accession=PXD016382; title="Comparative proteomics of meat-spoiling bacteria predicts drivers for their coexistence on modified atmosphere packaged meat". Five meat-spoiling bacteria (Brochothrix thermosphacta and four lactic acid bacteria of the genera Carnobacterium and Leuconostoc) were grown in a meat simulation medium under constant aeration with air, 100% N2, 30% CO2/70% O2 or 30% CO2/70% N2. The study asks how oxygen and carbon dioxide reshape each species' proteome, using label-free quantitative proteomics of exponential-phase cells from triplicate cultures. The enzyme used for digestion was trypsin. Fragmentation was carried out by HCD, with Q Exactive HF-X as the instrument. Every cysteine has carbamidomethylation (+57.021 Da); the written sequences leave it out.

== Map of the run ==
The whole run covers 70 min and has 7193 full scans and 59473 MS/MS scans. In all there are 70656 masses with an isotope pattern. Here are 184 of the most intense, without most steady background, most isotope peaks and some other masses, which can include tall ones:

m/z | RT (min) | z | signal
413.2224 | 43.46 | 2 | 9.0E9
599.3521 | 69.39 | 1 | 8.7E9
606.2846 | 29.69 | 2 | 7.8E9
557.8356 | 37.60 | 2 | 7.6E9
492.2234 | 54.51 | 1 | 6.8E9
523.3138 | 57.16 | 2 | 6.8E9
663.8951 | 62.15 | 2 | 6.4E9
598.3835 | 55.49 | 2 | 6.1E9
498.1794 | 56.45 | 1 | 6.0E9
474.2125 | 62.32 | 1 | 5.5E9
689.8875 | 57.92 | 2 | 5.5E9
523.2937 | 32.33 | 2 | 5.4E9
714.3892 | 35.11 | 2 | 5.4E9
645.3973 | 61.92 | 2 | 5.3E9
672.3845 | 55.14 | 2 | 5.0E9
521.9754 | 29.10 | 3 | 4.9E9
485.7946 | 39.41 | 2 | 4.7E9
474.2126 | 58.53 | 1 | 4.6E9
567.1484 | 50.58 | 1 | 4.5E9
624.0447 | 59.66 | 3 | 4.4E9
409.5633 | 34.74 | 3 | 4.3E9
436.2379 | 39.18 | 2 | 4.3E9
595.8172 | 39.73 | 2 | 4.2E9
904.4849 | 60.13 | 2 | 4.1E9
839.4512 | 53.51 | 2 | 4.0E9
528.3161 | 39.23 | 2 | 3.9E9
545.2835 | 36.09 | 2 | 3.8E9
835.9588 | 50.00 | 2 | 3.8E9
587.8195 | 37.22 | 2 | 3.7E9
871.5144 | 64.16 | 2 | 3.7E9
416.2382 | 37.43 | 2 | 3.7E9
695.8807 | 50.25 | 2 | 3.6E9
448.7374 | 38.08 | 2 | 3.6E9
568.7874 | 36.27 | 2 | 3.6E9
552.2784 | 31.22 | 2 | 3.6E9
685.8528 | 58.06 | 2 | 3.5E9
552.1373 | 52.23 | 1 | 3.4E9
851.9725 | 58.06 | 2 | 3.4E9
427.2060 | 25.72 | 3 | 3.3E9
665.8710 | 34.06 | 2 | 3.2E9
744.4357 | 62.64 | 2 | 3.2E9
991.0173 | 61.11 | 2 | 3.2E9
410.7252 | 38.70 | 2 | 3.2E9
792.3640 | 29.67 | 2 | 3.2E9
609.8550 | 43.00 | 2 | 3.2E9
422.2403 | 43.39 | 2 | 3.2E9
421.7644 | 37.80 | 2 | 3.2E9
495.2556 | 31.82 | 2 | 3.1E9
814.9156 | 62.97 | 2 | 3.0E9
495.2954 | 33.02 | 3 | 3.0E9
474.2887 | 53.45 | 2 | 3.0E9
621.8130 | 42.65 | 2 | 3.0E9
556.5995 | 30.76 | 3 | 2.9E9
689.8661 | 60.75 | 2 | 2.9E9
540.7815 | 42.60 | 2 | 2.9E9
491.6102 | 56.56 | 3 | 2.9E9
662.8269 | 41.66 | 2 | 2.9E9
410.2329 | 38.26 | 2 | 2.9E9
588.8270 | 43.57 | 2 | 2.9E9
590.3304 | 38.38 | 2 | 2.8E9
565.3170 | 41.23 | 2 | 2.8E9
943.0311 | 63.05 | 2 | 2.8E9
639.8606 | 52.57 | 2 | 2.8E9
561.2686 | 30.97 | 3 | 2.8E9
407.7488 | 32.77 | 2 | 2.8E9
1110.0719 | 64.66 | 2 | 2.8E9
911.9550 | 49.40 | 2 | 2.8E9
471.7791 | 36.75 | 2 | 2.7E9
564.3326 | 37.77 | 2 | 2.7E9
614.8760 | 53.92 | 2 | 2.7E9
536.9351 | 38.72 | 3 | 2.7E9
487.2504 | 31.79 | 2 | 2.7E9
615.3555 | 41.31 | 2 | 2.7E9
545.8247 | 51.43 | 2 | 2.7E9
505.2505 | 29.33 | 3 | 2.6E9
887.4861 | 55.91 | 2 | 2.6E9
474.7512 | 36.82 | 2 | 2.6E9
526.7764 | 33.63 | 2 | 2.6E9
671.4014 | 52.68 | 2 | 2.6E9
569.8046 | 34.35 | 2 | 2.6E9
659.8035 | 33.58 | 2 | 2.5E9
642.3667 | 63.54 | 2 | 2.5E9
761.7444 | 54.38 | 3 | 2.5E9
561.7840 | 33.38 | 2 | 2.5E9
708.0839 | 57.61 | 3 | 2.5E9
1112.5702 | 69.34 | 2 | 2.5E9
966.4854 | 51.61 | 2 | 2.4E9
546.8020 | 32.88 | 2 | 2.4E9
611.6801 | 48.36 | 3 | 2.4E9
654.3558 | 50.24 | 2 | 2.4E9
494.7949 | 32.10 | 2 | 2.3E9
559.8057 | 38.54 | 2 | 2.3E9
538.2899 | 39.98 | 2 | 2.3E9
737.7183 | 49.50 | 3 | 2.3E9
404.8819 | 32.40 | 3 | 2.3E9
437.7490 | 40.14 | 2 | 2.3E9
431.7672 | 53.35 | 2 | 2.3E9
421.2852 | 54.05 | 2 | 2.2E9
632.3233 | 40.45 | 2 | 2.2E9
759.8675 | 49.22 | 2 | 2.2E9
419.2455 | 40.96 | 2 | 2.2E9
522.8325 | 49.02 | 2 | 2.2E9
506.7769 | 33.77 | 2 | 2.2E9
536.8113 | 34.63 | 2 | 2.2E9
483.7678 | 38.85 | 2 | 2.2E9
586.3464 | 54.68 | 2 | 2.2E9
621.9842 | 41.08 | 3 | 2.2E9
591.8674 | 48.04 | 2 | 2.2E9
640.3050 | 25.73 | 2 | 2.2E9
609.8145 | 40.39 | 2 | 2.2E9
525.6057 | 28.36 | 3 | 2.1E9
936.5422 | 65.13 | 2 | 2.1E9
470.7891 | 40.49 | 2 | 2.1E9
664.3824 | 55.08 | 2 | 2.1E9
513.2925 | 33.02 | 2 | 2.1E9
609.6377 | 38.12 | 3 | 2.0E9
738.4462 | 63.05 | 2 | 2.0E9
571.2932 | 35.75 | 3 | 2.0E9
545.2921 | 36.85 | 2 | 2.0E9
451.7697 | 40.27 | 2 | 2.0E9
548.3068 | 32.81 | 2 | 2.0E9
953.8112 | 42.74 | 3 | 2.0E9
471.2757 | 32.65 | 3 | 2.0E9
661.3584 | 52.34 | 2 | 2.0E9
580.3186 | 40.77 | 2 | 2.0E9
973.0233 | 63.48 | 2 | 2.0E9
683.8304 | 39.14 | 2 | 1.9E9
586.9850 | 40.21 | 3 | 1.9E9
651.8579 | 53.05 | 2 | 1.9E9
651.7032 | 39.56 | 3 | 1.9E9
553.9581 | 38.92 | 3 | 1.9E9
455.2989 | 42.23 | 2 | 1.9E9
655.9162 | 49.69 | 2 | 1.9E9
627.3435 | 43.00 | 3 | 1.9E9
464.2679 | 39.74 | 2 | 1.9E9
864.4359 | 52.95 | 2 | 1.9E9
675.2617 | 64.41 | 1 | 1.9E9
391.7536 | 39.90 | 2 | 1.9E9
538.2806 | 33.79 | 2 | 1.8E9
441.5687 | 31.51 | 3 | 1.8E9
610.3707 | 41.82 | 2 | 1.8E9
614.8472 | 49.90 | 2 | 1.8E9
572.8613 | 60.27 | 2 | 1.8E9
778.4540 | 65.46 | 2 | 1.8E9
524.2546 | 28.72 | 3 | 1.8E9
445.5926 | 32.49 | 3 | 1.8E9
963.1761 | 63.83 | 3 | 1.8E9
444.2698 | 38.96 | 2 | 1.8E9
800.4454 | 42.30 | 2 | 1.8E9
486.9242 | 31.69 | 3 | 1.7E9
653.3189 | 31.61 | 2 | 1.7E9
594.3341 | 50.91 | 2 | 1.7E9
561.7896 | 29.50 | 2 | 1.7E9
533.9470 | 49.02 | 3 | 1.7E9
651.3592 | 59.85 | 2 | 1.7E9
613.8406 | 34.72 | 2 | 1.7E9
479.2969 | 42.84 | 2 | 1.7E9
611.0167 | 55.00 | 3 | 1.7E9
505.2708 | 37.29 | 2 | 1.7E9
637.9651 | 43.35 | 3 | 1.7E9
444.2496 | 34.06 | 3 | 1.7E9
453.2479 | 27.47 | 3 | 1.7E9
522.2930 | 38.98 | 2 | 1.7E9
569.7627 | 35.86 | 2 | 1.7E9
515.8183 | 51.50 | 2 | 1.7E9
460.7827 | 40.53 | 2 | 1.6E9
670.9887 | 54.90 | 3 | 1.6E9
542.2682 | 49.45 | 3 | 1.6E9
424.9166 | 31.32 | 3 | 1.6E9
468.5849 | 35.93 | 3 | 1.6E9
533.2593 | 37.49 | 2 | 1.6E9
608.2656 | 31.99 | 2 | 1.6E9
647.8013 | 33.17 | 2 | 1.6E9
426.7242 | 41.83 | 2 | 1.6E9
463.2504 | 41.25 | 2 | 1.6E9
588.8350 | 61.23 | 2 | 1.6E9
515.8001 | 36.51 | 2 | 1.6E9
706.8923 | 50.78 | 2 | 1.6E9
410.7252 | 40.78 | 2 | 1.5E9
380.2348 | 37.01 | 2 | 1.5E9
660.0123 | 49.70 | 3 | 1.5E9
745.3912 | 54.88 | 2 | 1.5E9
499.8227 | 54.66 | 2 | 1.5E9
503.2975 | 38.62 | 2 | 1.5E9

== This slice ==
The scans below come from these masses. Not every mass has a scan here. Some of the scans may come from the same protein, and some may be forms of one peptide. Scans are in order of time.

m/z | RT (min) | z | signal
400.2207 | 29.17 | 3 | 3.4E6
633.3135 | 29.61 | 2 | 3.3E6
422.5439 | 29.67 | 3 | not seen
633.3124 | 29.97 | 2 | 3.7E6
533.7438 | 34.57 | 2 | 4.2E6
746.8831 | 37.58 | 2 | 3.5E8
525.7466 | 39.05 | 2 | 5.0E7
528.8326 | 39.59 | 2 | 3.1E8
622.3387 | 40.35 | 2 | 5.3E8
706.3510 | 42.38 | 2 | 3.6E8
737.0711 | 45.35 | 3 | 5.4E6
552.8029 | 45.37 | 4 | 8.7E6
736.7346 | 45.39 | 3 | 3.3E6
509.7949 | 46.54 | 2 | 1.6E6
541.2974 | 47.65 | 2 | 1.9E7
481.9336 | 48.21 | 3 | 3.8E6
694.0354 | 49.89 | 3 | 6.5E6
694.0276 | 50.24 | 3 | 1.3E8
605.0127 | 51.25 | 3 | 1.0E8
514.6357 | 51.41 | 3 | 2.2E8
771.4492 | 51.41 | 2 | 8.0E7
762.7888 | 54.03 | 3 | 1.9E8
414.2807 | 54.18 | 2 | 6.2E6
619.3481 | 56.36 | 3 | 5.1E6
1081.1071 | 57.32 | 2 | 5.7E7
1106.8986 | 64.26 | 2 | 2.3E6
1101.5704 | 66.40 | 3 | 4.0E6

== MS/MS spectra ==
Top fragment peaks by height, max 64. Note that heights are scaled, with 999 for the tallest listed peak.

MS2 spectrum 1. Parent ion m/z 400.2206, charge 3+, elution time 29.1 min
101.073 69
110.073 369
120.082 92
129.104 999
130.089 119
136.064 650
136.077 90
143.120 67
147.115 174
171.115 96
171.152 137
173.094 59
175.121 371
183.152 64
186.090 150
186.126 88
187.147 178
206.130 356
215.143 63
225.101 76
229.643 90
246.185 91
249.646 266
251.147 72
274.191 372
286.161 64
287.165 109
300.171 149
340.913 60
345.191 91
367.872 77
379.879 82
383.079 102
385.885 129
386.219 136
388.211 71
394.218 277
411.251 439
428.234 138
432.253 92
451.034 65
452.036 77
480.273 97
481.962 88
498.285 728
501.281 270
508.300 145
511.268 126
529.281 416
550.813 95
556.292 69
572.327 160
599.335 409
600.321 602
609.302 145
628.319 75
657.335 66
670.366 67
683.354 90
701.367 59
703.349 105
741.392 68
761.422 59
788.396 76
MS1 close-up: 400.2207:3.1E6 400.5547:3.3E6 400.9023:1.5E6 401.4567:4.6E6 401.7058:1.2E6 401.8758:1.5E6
Labelled peaks: y_1 175.121 | y_2 274.191 | y_3 411.251 | y_3^2 206.130 | y_4 498.285 | y_4^2 249.646 | y_5 599.335 | y_5^2 300.171 | y_7^2 386.219 | b_3 428.234 | b_4 529.281 | b_5 600.321 | b_6 701.367 | b_7 788.396 | y_4-18 480.273 | b_4-18 511.268 | b_6-18 683.354 | a_1 129.104 | a_5 572.327 | precursor-18^3 394.218 | internal TA 173.094 | internal SH 225.101 | imm. H 110.073
Potential peptides: {"(carb)-IRDTATSHVR": 0.90}

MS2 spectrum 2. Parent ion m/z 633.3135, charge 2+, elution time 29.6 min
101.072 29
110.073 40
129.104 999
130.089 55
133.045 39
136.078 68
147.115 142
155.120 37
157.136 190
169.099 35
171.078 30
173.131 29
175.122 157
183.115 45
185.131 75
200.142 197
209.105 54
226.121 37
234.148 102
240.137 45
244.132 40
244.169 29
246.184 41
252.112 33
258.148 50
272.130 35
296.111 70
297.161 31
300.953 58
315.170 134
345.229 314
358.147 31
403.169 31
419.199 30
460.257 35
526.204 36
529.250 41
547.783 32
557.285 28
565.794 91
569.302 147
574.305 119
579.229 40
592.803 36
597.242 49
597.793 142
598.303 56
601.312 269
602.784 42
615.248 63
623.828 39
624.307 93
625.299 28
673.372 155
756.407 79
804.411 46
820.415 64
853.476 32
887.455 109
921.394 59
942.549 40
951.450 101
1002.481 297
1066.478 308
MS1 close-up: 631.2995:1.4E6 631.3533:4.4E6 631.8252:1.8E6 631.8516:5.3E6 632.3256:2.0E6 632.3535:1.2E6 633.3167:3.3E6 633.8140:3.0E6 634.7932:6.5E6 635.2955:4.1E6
Labelled peaks: y_1 175.122 | y_3 345.229 | y_4 460.257 | y_5 574.305 | y_6 673.372 | y_7 820.415 | y_8 951.450 | y_9 1066.478 | y_10^2 597.793 | b_2 200.142 | b_3 315.170 | b_8 921.394 | y_7-64 756.407 | y_8-64 887.455 | y_9-64 1002.481 | y_10-64^2 565.794 | b_2-17 183.115 | b_3-18 297.161 | b_5-64 529.250 | precursor-64^2 601.312 | precursor-18^2 624.307
Potential peptides: {"AKDMM(ox)VNDGIR": 0.55, "AKDM(ox)MVNDGIR": 0.45}
Positional isomers that this scan does not fully resolve.

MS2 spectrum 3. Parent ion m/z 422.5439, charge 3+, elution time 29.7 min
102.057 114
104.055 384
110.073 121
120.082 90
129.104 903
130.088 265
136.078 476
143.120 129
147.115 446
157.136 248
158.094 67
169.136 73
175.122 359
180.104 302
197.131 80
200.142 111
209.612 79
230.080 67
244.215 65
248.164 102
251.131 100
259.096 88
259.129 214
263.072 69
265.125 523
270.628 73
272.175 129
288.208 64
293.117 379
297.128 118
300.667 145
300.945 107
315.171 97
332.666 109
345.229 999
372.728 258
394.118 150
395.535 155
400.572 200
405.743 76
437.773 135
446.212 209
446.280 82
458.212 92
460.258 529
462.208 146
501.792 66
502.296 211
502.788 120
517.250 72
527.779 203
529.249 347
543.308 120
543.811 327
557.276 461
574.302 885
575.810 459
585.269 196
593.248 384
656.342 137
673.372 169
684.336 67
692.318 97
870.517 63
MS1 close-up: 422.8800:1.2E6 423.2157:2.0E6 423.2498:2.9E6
Labelled peaks: y_1 175.122 | y_2 288.208 | y_3 345.229 | y_4 460.258 | y_5 574.302 | y_6 673.372 | b_2 200.142 | b_3 315.171 | b_4 446.212 | b_5 593.248 | b_5^2 297.128 | b_6 692.318 | y_1-17 158.094 | y_5-17 557.276 | y_6-17 656.342 | b_5-64 529.249 | internal DMM(ox) 394.118 | imm. M 104.055
Potential peptides: {"AKDMM(ox)VNDGIR": 0.50, "AKDM(ox)MVNDGIR": 0.45}
Positional isomers that this scan does not fully resolve.

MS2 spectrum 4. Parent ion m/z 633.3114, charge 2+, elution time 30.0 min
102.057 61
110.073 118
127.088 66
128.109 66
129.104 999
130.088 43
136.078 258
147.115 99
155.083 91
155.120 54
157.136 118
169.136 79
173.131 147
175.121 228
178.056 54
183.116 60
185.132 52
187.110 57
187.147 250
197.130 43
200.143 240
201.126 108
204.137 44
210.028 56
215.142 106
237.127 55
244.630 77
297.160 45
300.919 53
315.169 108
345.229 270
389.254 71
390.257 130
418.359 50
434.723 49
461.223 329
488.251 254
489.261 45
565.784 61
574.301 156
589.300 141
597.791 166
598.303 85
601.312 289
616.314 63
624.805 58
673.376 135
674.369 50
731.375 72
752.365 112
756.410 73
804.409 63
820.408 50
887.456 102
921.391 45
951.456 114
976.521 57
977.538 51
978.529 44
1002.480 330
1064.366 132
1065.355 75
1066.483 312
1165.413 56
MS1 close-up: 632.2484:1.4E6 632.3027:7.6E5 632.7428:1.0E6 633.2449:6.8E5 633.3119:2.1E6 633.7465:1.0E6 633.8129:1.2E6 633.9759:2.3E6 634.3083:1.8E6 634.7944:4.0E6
Labelled peaks: y_1 175.121 | y_3 345.229 | y_5 574.301 | y_6 673.376 | y_7 820.408 | y_8 951.456 | y_9 1066.483 | y_10^2 597.791 | b_2 200.143 | b_3 315.169 | b_8 921.391 | y_7-64 756.410 | y_8-64 887.456 | y_9-64 1002.480 | b_2-17 183.116 | b_3-18 297.160 | precursor-64^2 601.312
Potential peptides: {"AKDMM(ox)VNDGIR": 0.65, "AKDM(ox)MVNDGIR": 0.30}
Positional isomers that this scan does not fully resolve.

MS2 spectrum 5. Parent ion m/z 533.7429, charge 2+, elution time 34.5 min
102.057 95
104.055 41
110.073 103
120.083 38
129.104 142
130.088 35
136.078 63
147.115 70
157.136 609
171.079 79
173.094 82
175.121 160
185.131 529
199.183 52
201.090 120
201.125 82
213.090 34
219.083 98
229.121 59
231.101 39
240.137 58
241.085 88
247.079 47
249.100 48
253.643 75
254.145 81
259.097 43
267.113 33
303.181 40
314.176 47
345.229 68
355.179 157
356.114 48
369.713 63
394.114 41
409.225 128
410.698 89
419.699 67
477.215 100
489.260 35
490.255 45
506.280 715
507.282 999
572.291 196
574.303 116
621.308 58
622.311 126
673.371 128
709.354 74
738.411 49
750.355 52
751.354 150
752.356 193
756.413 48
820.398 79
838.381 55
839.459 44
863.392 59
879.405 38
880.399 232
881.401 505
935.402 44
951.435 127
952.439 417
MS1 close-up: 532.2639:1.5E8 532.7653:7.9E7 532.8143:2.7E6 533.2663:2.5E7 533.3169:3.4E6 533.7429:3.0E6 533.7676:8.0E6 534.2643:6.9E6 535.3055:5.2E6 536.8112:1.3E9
Labelled peaks: y_1 175.121 | y_3 345.229 | y_5 574.303 | y_6 673.371 | y_7 820.398 | b_2 247.079 | b_3 394.114 | y_7-64 756.413 | a_2 219.083 | imm. M 104.055
Potential peptides: {"DMM(ox)VNDGIR": 0.90}
Apparently also in the isolation window: LAEEDPSFR, charge 2, m/z 532.26; its peaks: b_2 185.131 | b_3 314.176 | y_3 409.225 | y_4 506.280 | y_5 621.308 | y_6 750.355

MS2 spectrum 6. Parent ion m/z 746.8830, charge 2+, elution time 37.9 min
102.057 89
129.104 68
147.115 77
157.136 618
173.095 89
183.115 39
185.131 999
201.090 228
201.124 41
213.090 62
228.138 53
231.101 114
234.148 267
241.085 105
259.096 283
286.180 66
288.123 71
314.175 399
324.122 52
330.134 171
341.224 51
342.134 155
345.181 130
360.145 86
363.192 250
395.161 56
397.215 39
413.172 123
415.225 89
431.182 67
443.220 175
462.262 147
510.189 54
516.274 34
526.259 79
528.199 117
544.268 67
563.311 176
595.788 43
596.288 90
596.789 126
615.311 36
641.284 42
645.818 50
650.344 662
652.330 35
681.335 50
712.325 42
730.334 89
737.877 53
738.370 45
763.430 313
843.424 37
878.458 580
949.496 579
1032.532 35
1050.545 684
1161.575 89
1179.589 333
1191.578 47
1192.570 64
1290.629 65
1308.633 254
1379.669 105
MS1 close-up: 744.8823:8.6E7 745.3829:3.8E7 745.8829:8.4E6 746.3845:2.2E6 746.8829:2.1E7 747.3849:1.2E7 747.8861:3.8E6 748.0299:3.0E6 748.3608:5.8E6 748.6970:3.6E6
Labelled peaks: y_1 147.115 | y_2 234.148 | y_3 363.192 | y_4 462.262 | y_5 563.311 | y_6 650.344 | y_7 763.430 | y_8 878.458 | y_9 949.496 | y_10 1050.545 | y_11 1179.589 | y_12 1308.633 | y_13 1379.669 | b_2 185.131 | b_3 314.175 | b_4 443.220 | b_5 544.268 | b_6 615.311 | b_7 730.334 | b_8 843.424 | y_1-18 129.104 | y_3-18 345.181 | y_10-18 1032.532 | y_11-18 1161.575 | y_12-18 1290.629 | y_12-18^2 645.818 | y_13-18^2 681.335 | b_5-18 526.259 | b_7-18 712.325 | a_2 157.136 | a_3 286.180 | a_4 415.225 | a_5 516.274 | precursor-18^2 737.877 | precursor-17^2 738.370 | internal TA 173.095 | internal IS-18 183.115 | internal AE 201.090 | internal IS 201.124 | internal ET-18 213.090 | internal ET 231.101 | internal EE-18 241.085 | internal EE 259.096 | internal TAD 288.123 | internal AEE 330.134 | internal EET-18 342.134 | internal EET 360.145 | internal AEET 431.182 | imm. E 102.057
Potential peptides: {"LAEETADISTVESK": 0.99}

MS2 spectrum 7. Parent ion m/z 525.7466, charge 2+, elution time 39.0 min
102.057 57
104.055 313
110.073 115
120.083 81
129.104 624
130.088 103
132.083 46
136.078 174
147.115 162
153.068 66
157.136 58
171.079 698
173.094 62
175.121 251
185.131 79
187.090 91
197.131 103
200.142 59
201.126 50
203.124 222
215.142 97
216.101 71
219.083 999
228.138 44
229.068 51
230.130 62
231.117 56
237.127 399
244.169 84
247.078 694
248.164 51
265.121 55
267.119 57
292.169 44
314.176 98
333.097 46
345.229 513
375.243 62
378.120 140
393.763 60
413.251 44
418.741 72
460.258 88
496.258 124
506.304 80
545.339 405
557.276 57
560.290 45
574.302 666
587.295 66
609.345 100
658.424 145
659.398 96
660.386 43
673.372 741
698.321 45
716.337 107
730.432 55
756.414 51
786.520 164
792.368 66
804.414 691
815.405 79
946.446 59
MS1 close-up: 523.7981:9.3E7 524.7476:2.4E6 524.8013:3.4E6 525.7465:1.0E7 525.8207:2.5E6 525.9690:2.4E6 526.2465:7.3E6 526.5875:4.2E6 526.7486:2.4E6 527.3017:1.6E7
Against scan 5, this peptide measures about 15.99 Da lighter. Recurring here: scan 5's b_2, y_1, y_3, y_5 and y_6. Moved by the same mass: scan 5's b_3 to 378.120, y_7 to 804.414.
Labelled peaks: y_1 175.121 | y_3 345.229 | y_4 460.258 | y_5 574.302 | y_6 673.372 | y_7 804.414 | b_2 247.078 | b_3 378.120 | y_5-17 557.276 | b_2-18 229.068 | a_2 219.083 | internal MV-28 203.124 | internal MV 231.117 | imm. M 104.055
Potential peptides: {"DMMVNDGIR": 0.99}
Apparently also in the isolation window: TYKIPSLTK, charge 2, m/z 525.82; its peaks: y_1 147.115 | y_2 248.164 | b_2 265.121 | b_4 506.304 | y_5 545.339 | y_6 658.424 | y_7 786.520

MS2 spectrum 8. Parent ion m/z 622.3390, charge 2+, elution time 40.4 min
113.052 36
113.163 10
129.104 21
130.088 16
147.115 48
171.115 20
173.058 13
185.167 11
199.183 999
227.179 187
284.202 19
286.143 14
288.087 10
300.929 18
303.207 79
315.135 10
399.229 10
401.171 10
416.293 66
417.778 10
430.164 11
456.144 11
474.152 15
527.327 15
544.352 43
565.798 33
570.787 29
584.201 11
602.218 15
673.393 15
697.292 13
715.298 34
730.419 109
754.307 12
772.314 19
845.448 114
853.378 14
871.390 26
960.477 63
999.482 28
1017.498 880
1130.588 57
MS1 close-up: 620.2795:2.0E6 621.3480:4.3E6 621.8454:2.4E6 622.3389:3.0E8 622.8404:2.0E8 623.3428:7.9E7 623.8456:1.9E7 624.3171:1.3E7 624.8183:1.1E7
Labelled peaks: y_1 147.115 | y_3 303.207 | y_4 416.293 | y_5 544.352 | y_6 673.393 | y_7 730.419 | y_8 845.448 | y_9 960.477 | y_10 1017.498 | y_11 1130.588 | y_11^2 565.798 | b_2 227.179 | b_3 284.202 | b_4 399.229 | y_1-18 129.104 | y_1-17 130.088 | y_5-17 527.327 | y_10-18 999.482 | a_2 199.183 | internal IG 171.115 | internal GD 173.058 | internal IGD 286.143 | internal GDD 288.087 | internal GEQ 315.135 | internal IGDD 401.171 | internal DGEQ 430.164
Potential peptides: {"LIGDDGEQLGVK": 0.99}

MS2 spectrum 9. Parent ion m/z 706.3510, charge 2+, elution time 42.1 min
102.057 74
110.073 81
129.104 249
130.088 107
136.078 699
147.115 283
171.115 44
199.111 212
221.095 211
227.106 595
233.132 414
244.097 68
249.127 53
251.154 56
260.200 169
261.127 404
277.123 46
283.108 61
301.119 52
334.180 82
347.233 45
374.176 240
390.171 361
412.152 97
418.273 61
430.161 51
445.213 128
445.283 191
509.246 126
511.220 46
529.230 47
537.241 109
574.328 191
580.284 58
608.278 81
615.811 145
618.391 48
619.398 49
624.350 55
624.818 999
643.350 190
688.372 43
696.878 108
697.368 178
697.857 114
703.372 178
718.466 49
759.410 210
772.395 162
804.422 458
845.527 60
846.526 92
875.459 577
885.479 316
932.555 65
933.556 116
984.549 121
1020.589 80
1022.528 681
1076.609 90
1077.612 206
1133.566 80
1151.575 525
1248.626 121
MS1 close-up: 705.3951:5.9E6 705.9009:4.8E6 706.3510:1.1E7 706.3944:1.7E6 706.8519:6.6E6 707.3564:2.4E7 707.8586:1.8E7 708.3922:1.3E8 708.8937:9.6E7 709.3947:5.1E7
Labelled peaks: y_1 147.115 | y_2 260.200 | y_4 445.283 | y_5 574.328 | y_6 703.372 | y_7 804.422 | y_8 875.459 | y_9 1022.528 | y_10 1151.575 | y_11 1248.626 | y_11^2 624.818 | b_2 261.127 | b_3 390.171 | b_4 537.241 | b_5 608.278 | y_1-18 129.104 | y_1-17 130.088 | y_10-18 1133.566 | y_11-18^2 615.811 | a_2 233.132 | a_4 509.246 | a_5 580.284 | internal PE-28 199.111 | internal PE 227.106 | internal EF-28 249.127 | internal EF 277.123 | internal PEF 374.176 | internal PEFA 445.213 | imm. E 102.057 | imm. Y 136.078
Potential peptides: {"YPEFATEEGQLK": 0.99}
Apparently also in the isolation window: YGLGSSGAVTVATVK, charge 2, m/z 705.40; its peaks: b_2 221.095 | b_3 334.180 | y_3 347.233 | y_4 418.273 | y_6 618.391 | y_10 932.555 | y_12 1076.609

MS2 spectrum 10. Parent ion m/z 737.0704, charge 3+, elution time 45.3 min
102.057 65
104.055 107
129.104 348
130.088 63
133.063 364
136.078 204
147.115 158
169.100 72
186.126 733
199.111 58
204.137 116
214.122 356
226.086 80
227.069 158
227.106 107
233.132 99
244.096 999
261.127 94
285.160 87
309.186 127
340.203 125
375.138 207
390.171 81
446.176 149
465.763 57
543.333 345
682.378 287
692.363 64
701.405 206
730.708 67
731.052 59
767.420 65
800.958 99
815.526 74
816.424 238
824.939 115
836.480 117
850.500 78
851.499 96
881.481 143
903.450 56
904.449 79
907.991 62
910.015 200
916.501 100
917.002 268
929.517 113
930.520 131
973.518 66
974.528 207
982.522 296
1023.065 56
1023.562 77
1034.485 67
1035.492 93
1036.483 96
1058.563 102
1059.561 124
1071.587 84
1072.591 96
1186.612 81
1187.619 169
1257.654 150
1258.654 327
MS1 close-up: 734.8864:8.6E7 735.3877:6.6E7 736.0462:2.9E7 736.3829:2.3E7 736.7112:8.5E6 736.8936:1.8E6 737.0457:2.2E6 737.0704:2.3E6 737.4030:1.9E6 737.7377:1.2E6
Labelled peaks: y_1 147.115 | y_14^2 800.958 | y_15^2 836.480 | y_16^2 910.015 | y_17^2 974.528 | y_18^2 1023.065 | y_18^3 682.378 | b_2 261.127 | b_3 390.171 | y_1-18 129.104 | y_1-17 130.088 | a_2 233.132 | precursor-17^3 731.052 | imm. E 102.057 | imm. Y 136.078 | y_18^2+i 1023.562
Potential peptides: {"YPEFATEEGQLKGIEQLKK picked at isotope +1": 0.90}

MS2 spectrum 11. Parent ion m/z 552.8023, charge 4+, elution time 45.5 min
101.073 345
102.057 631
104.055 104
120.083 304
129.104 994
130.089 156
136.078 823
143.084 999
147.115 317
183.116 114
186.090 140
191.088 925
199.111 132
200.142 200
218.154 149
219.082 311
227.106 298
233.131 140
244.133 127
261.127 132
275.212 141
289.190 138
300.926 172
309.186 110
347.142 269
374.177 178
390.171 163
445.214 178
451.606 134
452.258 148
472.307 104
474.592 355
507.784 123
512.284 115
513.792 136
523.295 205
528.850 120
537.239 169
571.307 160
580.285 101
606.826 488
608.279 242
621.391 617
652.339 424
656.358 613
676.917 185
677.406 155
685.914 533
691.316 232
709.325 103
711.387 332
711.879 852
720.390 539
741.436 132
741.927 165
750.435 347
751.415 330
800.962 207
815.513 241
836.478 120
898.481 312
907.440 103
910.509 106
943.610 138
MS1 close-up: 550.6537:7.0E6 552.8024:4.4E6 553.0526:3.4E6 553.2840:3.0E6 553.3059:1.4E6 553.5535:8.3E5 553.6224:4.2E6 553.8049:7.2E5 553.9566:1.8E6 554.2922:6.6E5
Compared with scan 9, this peptide measures about 796.49 Da heavier. Recurring here: scan 9's b_2, b_3, b_4, b_5 and y_1.
Labelled peaks: y_1 147.115 | y_2 275.212 | y_7 815.513 | y_8 943.610 | y_8^2 472.307 | y_9^2 528.850 | y_11^2 621.391 | y_12^2 685.914 | y_13^2 750.435 | y_14^2 800.962 | y_15^2 836.478 | b_2 261.127 | b_3 390.171 | b_4 537.239 | b_5 608.279 | b_6 709.325 | y_1-18 129.104 | y_1-17 130.089 | y_12-17^2 677.406 | y_13-18^2 741.436 | y_13-17^2 741.927 | b_6-18 691.316 | a_2 233.131 | a_5 580.285 | internal PEF 374.177 | internal PEFA 445.214 | imm. Q 101.073 | imm. E 102.057 | imm. F 120.083 | imm. Y 136.078
Potential peptides: {"YPEFATEEGQLKGIEQLKK": 0.99}
Apparently also in the isolation window: SMQVADKFVEAYAAK, charge 3, m/z 553.29; its peaks: y_2 218.154 | b_2 219.082 | y_3 289.190 | b_3 347.142 | y_4 452.258 | y_5 523.295 | y_6 652.339 | y_8 898.481 | b_8 907.440

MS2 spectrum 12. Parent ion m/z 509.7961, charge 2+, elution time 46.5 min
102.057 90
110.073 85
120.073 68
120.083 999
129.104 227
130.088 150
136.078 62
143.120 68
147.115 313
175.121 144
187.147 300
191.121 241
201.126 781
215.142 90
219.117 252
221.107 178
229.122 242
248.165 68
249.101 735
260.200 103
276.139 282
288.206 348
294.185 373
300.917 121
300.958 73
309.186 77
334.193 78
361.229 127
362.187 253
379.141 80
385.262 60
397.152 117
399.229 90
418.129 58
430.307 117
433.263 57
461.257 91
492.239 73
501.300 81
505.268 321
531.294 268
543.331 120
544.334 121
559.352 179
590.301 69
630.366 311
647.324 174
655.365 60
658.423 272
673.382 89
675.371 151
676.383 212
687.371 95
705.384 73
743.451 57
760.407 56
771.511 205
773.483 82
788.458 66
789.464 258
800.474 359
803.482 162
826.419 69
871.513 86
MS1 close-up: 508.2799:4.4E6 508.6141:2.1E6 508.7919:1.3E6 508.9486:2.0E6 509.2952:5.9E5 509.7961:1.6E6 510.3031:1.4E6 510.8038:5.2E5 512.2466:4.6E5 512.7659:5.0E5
Labelled peaks: y_1 175.121 | y_2 288.206 | y_5 531.294 | y_6 630.366 | y_7 743.451 | y_8 800.474 | y_9 871.513 | b_2 219.117 | b_3 276.139 | a_2 191.121 | imm. F 120.083
Potential peptides: {"FAGLVAGDIR": 0.99}

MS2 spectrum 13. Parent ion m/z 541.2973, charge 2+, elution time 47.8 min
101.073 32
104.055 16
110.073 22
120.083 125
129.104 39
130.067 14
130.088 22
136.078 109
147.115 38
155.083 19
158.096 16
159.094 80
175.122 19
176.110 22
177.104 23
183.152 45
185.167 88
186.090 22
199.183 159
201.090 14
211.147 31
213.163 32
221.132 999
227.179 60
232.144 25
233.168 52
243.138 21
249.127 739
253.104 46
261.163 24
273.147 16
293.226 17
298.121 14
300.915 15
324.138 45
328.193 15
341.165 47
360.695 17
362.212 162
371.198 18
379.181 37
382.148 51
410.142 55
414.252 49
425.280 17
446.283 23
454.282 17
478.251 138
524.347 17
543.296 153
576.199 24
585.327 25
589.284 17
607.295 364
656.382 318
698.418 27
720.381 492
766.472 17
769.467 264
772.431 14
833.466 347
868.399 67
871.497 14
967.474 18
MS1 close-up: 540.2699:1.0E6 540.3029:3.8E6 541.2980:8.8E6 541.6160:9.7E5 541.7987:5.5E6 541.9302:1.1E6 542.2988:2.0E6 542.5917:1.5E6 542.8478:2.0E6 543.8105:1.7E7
Labelled peaks: y_1 175.122 | y_2 232.144 | y_3 379.181 | y_4 478.251 | y_5 607.295 | y_6 720.381 | y_6^2 360.695 | y_7 833.466 | b_2 249.127 | b_3 362.212 | y_1-17 158.096 | y_4-64 414.252 | y_5-64 543.296 | y_5-18 589.284 | y_6-64 656.382 | y_7-64 769.467 | a_2 221.132 | internal II-28 199.183 | internal II 227.179 | internal FI-28 233.168 | internal IE 243.138 | internal FI 261.163 | imm. M 104.055 | imm. F 120.083
Potential peptides: {"TFIIEVM(ox)GR": 0.99}

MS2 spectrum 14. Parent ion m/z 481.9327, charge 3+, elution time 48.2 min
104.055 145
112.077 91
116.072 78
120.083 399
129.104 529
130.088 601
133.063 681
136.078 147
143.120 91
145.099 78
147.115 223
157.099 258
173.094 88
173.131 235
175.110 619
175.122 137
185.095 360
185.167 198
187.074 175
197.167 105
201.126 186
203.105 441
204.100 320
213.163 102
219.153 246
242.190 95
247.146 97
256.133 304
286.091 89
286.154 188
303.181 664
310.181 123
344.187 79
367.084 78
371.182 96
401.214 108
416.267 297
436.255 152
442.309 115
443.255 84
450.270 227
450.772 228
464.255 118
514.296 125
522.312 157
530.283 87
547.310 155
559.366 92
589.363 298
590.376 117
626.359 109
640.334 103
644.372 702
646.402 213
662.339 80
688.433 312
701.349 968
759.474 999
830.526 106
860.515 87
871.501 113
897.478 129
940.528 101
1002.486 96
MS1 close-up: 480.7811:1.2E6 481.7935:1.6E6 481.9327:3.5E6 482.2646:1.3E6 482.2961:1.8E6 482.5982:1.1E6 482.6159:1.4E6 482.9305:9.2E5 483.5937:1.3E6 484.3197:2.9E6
Labelled peaks: y_1 175.122 | y_2 303.181 | y_3 416.267 | y_4 547.310 | y_6 701.349 | y_9 1002.486 | b_2 242.190 | b_4 442.309 | b_6 644.372 | b_9 897.478 | y_2-17 286.154 | y_4-17 530.283 | b_6-18 626.359 | internal GD(-h2o)M 286.091 | imm. M 104.055
Potential peptides: {"KLSISDVGD(-h2o)MIQR": 0.65}

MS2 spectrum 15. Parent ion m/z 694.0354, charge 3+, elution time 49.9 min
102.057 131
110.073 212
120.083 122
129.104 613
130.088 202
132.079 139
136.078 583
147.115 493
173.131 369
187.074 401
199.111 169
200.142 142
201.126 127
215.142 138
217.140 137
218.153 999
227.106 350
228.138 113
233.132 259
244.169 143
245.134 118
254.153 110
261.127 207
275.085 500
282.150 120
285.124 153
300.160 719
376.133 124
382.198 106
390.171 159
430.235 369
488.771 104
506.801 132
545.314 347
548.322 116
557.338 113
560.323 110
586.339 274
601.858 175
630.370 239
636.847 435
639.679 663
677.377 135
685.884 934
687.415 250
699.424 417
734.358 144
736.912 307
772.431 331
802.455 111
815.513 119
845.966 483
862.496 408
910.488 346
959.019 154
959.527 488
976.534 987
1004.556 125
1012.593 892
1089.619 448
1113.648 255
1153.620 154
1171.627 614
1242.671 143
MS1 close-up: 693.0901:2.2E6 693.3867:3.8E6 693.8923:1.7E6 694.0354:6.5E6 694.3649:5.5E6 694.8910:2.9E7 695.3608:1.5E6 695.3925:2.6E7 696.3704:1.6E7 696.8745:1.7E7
Against scan 11, this peptide measures about 128.10 Da lighter. Recurring here: scan 11's b_2, b_3 and y_1. Shifted by that mass, divided by the ion's charge: that scan's y_7 to 687.415 (y_6 here), y_8 to 815.513 (y_7 here), y_11^2 to 557.338 (y_10^2 here), y_14^2 to 736.912 (y_13^2 here), y_15^2 to 772.431 (y_14^2 here).
Labelled peaks: y_1 147.115 | y_6 687.415 | y_7 815.513 | y_10^2 557.338 | y_13^2 736.912 | y_14^2 772.431 | y_15^2 845.966 | y_16^2 910.488 | y_17^2 959.019 | y_17^3 639.679 | b_2 261.127 | b_3 390.171 | y_1-18 129.104 | y_1-17 130.088 | y_12-18^2 677.377 | a_2 233.132 | imm. E 102.057 | imm. F 120.083 | imm. Y 136.078
Potential peptides: {"YPEFATEEGQLKGIEQLK": 0.99}
Apparently also in the isolation window: EGLLNYLRPDAK, charge 2, m/z 694.89; its peaks: b_2 187.074 | y_2 218.153 | b_3 300.160 | y_4 430.235 | y_5 586.339 | y_6 699.424 | y_7 862.496 | y_8 976.534 | y_9 1089.619 | b_10 1171.627 | b_11 1242.671

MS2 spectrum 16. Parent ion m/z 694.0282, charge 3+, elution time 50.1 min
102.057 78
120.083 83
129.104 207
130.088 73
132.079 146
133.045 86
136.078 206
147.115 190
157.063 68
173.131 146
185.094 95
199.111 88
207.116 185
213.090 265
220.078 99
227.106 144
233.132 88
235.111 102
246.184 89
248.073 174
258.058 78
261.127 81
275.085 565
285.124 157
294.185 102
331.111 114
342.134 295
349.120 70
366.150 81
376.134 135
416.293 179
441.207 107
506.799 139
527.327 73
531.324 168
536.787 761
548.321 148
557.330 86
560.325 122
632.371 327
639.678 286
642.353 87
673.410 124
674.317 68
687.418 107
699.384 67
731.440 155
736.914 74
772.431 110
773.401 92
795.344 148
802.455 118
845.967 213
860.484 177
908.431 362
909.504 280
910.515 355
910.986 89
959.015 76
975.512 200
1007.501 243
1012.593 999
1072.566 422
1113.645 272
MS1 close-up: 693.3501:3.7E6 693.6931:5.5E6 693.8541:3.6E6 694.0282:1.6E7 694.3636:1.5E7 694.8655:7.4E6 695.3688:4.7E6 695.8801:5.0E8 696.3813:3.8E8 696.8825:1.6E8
The same precursor as scan 15 and at about the same time. Recurring here: that scan's b_2, y_1, y_6, y_13^2, y_14^2, y_15^2, y_17^2 and y_17^3.
Labelled peaks: y_1 147.115 | y_6 687.418 | y_13^2 736.914 | y_14^2 772.431 | y_15^2 845.967 | y_17^2 959.015 | y_17^3 639.678 | b_2 261.127 | y_1-18 129.104 | y_1-17 130.088 | b_14-18^2 773.401 | a_2 233.132 | imm. E 102.057 | imm. F 120.083 | imm. Y 136.078
Potential peptides: {"YPEFATEEGQLKGIEQLK": 0.90}

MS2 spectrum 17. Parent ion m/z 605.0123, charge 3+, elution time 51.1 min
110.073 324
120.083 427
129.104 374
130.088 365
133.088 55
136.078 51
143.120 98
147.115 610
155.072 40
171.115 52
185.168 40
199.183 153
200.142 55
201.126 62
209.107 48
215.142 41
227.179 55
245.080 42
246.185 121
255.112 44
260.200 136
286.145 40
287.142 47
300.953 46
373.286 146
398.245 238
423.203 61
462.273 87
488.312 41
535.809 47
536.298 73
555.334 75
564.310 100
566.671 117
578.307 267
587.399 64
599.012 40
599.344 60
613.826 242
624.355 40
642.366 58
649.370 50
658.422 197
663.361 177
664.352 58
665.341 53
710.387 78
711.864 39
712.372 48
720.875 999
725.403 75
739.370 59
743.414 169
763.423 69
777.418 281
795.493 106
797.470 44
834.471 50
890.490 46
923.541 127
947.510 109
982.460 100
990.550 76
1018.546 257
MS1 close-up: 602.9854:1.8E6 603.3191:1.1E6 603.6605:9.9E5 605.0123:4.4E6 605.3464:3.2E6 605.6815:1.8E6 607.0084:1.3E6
Labelled peaks: y_1 147.115 | y_2 260.200 | y_3 373.286 | y_4 488.312 | y_6 658.422 | y_7^2 398.245 | y_9 923.541 | y_9^2 462.273 | y_10^2 535.809 | y_16^3 566.671 | b_5 555.334 | b_6 642.366 | b_7 743.414 | b_8 890.490 | b_9 947.510 | b_10 1018.546 | b_11^2 578.307 | b_12^2 613.826 | b_13^2 663.361 | b_14^2 720.875 | b_15^2 777.418 | y_1-18 129.104 | y_1-17 130.088 | b_2-17 255.112 | b_6-18 624.355 | b_7-18 725.403 | b_14-18^2 711.864 | a_10 990.550 | precursor-18^3 599.012 | internal AV-28 143.120 | internal AV 171.115 | internal LL-28 199.183 | internal AH 209.107 | internal LL 227.179 | internal AVD 286.145 | internal HAVD 423.203 | imm. H 110.073 | imm. F 120.083 | precursor-18^3+i 599.344
Potential peptides: {"DRVLASTFGAHAVDLLK": 0.99}

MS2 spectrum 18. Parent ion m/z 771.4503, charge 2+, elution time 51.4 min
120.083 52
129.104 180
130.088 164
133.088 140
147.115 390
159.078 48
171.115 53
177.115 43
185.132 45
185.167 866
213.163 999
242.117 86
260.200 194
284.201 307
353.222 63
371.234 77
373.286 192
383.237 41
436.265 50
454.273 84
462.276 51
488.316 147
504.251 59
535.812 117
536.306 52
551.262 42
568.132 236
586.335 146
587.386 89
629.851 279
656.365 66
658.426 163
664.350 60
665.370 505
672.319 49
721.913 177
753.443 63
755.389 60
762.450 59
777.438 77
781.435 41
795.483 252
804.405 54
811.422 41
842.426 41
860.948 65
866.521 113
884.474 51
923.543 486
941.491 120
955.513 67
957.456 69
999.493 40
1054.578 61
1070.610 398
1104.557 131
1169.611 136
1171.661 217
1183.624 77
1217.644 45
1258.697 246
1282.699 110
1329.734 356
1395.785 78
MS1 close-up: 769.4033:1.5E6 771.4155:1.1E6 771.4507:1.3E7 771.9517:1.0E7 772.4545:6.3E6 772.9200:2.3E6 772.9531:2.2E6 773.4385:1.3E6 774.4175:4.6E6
Compared with scan 17, this peptide measures about 271.13 Da lighter. Shared peaks include that scan's y_1, y_2, y_3, y_4, y_6, y_9, y_9^2 and y_10^2. Shifted by that mass: scan 17's b_5 to 284.201 (b_3 here), b_6 to 371.234 (b_4 here).
Labelled peaks: y_1 147.115 | y_2 260.200 | y_3 373.286 | y_4 488.316 | y_5 587.386 | y_6 658.426 | y_7 795.483 | y_8 866.521 | y_9 923.543 | y_9^2 462.276 | y_10 1070.610 | y_10^2 535.812 | y_11 1171.661 | y_11^2 586.335 | y_12 1258.697 | y_12^2 629.851 | y_13 1329.734 | y_13^2 665.370 | y_14^2 721.913 | b_2 213.163 | b_3 284.201 | b_4 371.234 | b_9 884.474 | b_10 955.513 | b_11 1054.578 | b_12 1169.611 | b_13 1282.699 | b_14 1395.785 | y_1-18 129.104 | y_1-17 130.088 | y_13-18^2 656.365 | b_4-18 353.222 | b_5-18 454.273 | a_2 185.167 | precursor-18^2 762.450 | internal AS 159.078 | internal AV 171.115 | internal LA 185.132 | imm. F 120.083
Potential peptides: {"VLASTFGAHAVDLLK": 0.99}

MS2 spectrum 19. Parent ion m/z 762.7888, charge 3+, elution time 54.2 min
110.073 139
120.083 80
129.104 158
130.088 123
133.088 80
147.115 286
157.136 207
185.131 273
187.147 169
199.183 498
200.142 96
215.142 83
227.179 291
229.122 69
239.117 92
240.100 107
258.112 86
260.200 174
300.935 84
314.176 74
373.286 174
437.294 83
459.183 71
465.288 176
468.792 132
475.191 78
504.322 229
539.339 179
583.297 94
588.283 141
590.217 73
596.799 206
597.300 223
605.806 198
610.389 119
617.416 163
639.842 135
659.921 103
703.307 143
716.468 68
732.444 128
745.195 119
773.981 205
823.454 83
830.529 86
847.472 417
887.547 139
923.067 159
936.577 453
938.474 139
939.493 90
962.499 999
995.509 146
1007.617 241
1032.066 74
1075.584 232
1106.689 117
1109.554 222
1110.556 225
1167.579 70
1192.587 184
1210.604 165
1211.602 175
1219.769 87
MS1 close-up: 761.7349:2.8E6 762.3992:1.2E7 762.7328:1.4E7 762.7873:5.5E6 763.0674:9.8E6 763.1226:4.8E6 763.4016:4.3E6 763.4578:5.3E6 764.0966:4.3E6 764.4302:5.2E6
Labelled peaks: y_5 539.339 | y_9 936.577 | y_9^2 468.792 | y_10 1007.617 | y_11 1106.689 | y_12 1219.769 | y_12^2 610.389 | y_13^2 659.921 | y_14^2 716.468 | y_15^2 773.981 | y_16^2 830.529 | y_17^2 887.547 | y_18^2 923.067 | b_2 185.131 | b_3 314.176 | a_2 157.136
Potential peptides: {"LAEQANLDLVLVAPTAKPPVAR": 0.99}
Apparently also in the isolation window: IITHPNFNGNTLDNDIMLIK, charge 3, m/z 761.74; its peaks: y_1 147.115 | b_2 227.179 | y_2 260.200 | y_3 373.286 | b_4 465.288 | y_5 617.416 | y_6 732.444 | b_7 823.454

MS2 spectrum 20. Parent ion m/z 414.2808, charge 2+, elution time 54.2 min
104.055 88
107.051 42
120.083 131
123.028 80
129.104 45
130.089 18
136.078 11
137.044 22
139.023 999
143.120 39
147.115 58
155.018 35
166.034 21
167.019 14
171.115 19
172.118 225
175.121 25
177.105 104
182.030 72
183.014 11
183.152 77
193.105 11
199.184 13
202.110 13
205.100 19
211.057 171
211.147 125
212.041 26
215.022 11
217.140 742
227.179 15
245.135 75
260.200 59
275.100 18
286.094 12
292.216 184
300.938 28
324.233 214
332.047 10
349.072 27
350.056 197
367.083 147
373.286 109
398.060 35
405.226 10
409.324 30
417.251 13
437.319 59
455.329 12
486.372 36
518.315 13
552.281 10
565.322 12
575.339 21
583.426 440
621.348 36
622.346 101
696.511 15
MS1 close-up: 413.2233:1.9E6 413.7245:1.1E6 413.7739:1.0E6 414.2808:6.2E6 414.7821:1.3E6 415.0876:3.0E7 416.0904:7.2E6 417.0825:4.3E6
Labelled peaks: y_1 147.115 | y_2 260.200 | y_3 373.286 | y_4 486.372 | y_5 583.426 | y_5^2 292.216 | y_6 696.511 | b_2 245.135 | y_1-18 129.104 | y_1-17 130.089 | a_2 217.140 | internal IPI 324.233 | internal IPIL 437.319 | imm. M 104.055
Potential peptides: {"MIPILLK": 0.99}

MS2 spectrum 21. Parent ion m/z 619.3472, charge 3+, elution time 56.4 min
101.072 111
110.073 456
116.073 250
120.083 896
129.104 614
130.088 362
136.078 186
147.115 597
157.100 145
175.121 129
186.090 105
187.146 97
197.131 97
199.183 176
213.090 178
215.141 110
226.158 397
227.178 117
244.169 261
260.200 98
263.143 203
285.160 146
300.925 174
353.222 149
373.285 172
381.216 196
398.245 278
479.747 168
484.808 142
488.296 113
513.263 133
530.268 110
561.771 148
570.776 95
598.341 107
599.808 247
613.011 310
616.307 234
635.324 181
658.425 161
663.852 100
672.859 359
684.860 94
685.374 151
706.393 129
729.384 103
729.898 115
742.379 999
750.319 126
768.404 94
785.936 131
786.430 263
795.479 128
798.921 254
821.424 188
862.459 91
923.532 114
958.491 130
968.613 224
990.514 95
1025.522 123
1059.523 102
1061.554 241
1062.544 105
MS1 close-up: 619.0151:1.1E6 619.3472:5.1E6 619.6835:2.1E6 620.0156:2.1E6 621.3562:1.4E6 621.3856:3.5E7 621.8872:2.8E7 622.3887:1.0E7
Labelled peaks: -
Potential peptides: none found

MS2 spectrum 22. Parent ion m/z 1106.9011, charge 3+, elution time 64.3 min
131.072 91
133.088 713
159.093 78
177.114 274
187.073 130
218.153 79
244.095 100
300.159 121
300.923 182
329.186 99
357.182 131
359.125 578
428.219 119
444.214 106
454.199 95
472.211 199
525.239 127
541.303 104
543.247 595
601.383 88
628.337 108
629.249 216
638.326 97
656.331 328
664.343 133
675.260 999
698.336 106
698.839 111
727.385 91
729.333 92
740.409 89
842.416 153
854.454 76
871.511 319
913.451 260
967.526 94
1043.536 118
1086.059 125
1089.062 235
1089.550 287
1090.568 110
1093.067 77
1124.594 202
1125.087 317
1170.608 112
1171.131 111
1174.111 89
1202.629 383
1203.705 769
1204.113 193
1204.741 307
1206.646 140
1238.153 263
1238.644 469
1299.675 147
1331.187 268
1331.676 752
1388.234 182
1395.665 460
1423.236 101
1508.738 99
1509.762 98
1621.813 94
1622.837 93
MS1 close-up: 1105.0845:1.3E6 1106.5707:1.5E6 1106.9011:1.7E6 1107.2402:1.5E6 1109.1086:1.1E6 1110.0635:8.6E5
Labelled peaks: y_2 218.153 | y_6 664.343 | y_12 1395.665 | y_12^2 698.336 | y_13 1508.738 | y_20^2 1089.062 | y_22^2 1174.111 | y_23^2 1202.629 | y_24^2 1238.153 | y_25^2 1331.187 | y_27^2 1423.236 | b_2 187.073 | b_3 244.095 | b_4 359.125 | b_5 472.211 | b_6 543.247 | b_7 656.331 | b_8 842.416 | b_9 913.451 | b_5-18 454.199 | b_6-18 525.239 | b_7-18 638.326 | a_5 444.214 | a_7 628.337 | internal DIA 300.159 | internal AGDI 357.182 | imm. W 159.093 | y_12^2+i 698.839 | y_24^2+i 1238.644
Potential peptides: {"DAGDIALWAGVAGGAEQIIIPEKDFDM(ox)AEVAK picked at isotope +2": 0.90}

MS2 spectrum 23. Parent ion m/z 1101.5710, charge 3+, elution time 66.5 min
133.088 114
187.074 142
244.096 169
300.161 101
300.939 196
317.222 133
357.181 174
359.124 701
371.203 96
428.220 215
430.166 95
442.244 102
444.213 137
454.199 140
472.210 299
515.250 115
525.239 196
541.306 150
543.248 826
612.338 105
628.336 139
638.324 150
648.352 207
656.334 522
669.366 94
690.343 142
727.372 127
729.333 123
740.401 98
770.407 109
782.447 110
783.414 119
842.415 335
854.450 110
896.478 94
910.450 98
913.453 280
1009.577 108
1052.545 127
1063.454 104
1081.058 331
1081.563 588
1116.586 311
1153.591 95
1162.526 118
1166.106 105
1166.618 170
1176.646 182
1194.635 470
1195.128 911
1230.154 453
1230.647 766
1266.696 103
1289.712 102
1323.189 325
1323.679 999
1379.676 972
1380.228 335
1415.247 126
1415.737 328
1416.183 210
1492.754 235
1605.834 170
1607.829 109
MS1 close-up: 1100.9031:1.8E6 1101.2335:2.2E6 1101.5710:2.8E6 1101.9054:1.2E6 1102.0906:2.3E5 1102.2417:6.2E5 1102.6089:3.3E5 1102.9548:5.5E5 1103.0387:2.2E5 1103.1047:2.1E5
Labelled peaks: y_3 317.222 | y_6 648.352 | y_8 910.450 | y_12 1379.676 | y_12^2 690.343 | y_13 1492.754 | y_14 1605.834 | y_19^2 1052.545 | y_20^2 1081.058 | y_21^2 1116.586 | y_22^2 1166.106 | y_23^2 1194.635 | y_24^2 1230.154 | y_25^2 1323.189 | y_27^2 1415.247 | b_2 187.074 | b_3 244.096 | b_4 359.124 | b_5 472.210 | b_6 543.248 | b_7 656.334 | b_8 842.415 | b_9 913.453 | b_5-18 454.199 | b_6-18 525.239 | b_7-18 638.324 | a_5 444.213 | a_6 515.250 | a_7 628.336 | internal DIA 300.161 | internal AGDI 357.181 | y_20^2+i 1081.563 | y_23^2+i 1195.128 | y_24^2+i 1230.647 | y_27^2+i 1415.737
Potential peptides: {"DAGDIALWAGVAGGAEQIIIPEKDFDMAEVAK picked at isotope +2": 0.99}

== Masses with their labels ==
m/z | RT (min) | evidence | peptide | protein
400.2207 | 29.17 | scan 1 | (carb)-IRDTATSHVR | pfkA
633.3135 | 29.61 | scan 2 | AKDMM(ox)VNDGIR (site uncertain) | infC
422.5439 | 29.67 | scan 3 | AKDMM(ox)VNDGIR (site uncertain) | infC
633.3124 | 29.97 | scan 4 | AKDMM(ox)VNDGIR (site uncertain) | infC
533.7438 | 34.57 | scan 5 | DMM(ox)VNDGIR | infC
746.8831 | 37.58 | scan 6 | LAEETADISTVESK | infC
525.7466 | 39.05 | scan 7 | DMMVNDGIR | infC
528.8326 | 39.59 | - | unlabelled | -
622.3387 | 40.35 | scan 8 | LIGDDGEQLGVK | infC
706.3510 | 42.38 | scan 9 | YPEFATEEGQLK | pfkA
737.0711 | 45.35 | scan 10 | YPEFATEEGQLKGIEQLKK picked at isotope +1 | pfkA
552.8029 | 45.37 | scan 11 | YPEFATEEGQLKGIEQLKK | pfkA
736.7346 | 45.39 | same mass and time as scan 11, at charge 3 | YPEFATEEGQLKGIEQLKK | pfkA
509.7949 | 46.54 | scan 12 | FAGLVAGDIR | pfkA
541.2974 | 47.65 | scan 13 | TFIIEVM(ox)GR | pfkA
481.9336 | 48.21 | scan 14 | KLSISDVGD(-h2o)MIQR (uncertain) | pfkA, if the peptide is right
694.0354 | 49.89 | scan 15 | YPEFATEEGQLKGIEQLK | pfkA
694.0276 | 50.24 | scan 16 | YPEFATEEGQLKGIEQLK | pfkA
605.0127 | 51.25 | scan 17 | DRVLASTFGAHAVDLLK | pfkA
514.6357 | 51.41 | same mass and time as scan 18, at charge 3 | VLASTFGAHAVDLLK | pfkA
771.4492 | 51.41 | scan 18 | VLASTFGAHAVDLLK | pfkA
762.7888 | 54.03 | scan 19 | LAEQANLDLVLVAPTAKPPVAR | infC
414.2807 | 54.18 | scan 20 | MIPILLK | N-acetyltransferase domain-containing protein (A0A7Z8D0T8)
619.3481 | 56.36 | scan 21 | unlabelled | -
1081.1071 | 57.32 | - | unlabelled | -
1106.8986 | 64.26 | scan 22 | DAGDIALWAGVAGGAEQIIIPEKDFDM(ox)AEVAK picked at isotope +2 | pfkA
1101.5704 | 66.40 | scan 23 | DAGDIALWAGVAGGAEQIIIPEKDFDMAEVAK picked at isotope +2 | pfkA

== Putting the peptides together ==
- Scans 1, 9, 10, 11, 12, 13, 15, 16, 17, 18, 22 and 23: 9 peptides of ATP-dependent 6-phosphofructokinase (pfkA, A0A2R8A0G9). These scans cover residues 41-50, 73-91, 153-203 and 260-276 of its 320 residues. Scan 14 may belong here too.
- Scans 2, 3, 4, 5, 6, 7, 8 and 19: 5 peptides of Translation initiation factor IF-3 (infC, A0A2R7ZZZ8). These scans cover residues 4-14, 20-31, 39-60 and 142-155 of its 173 residues.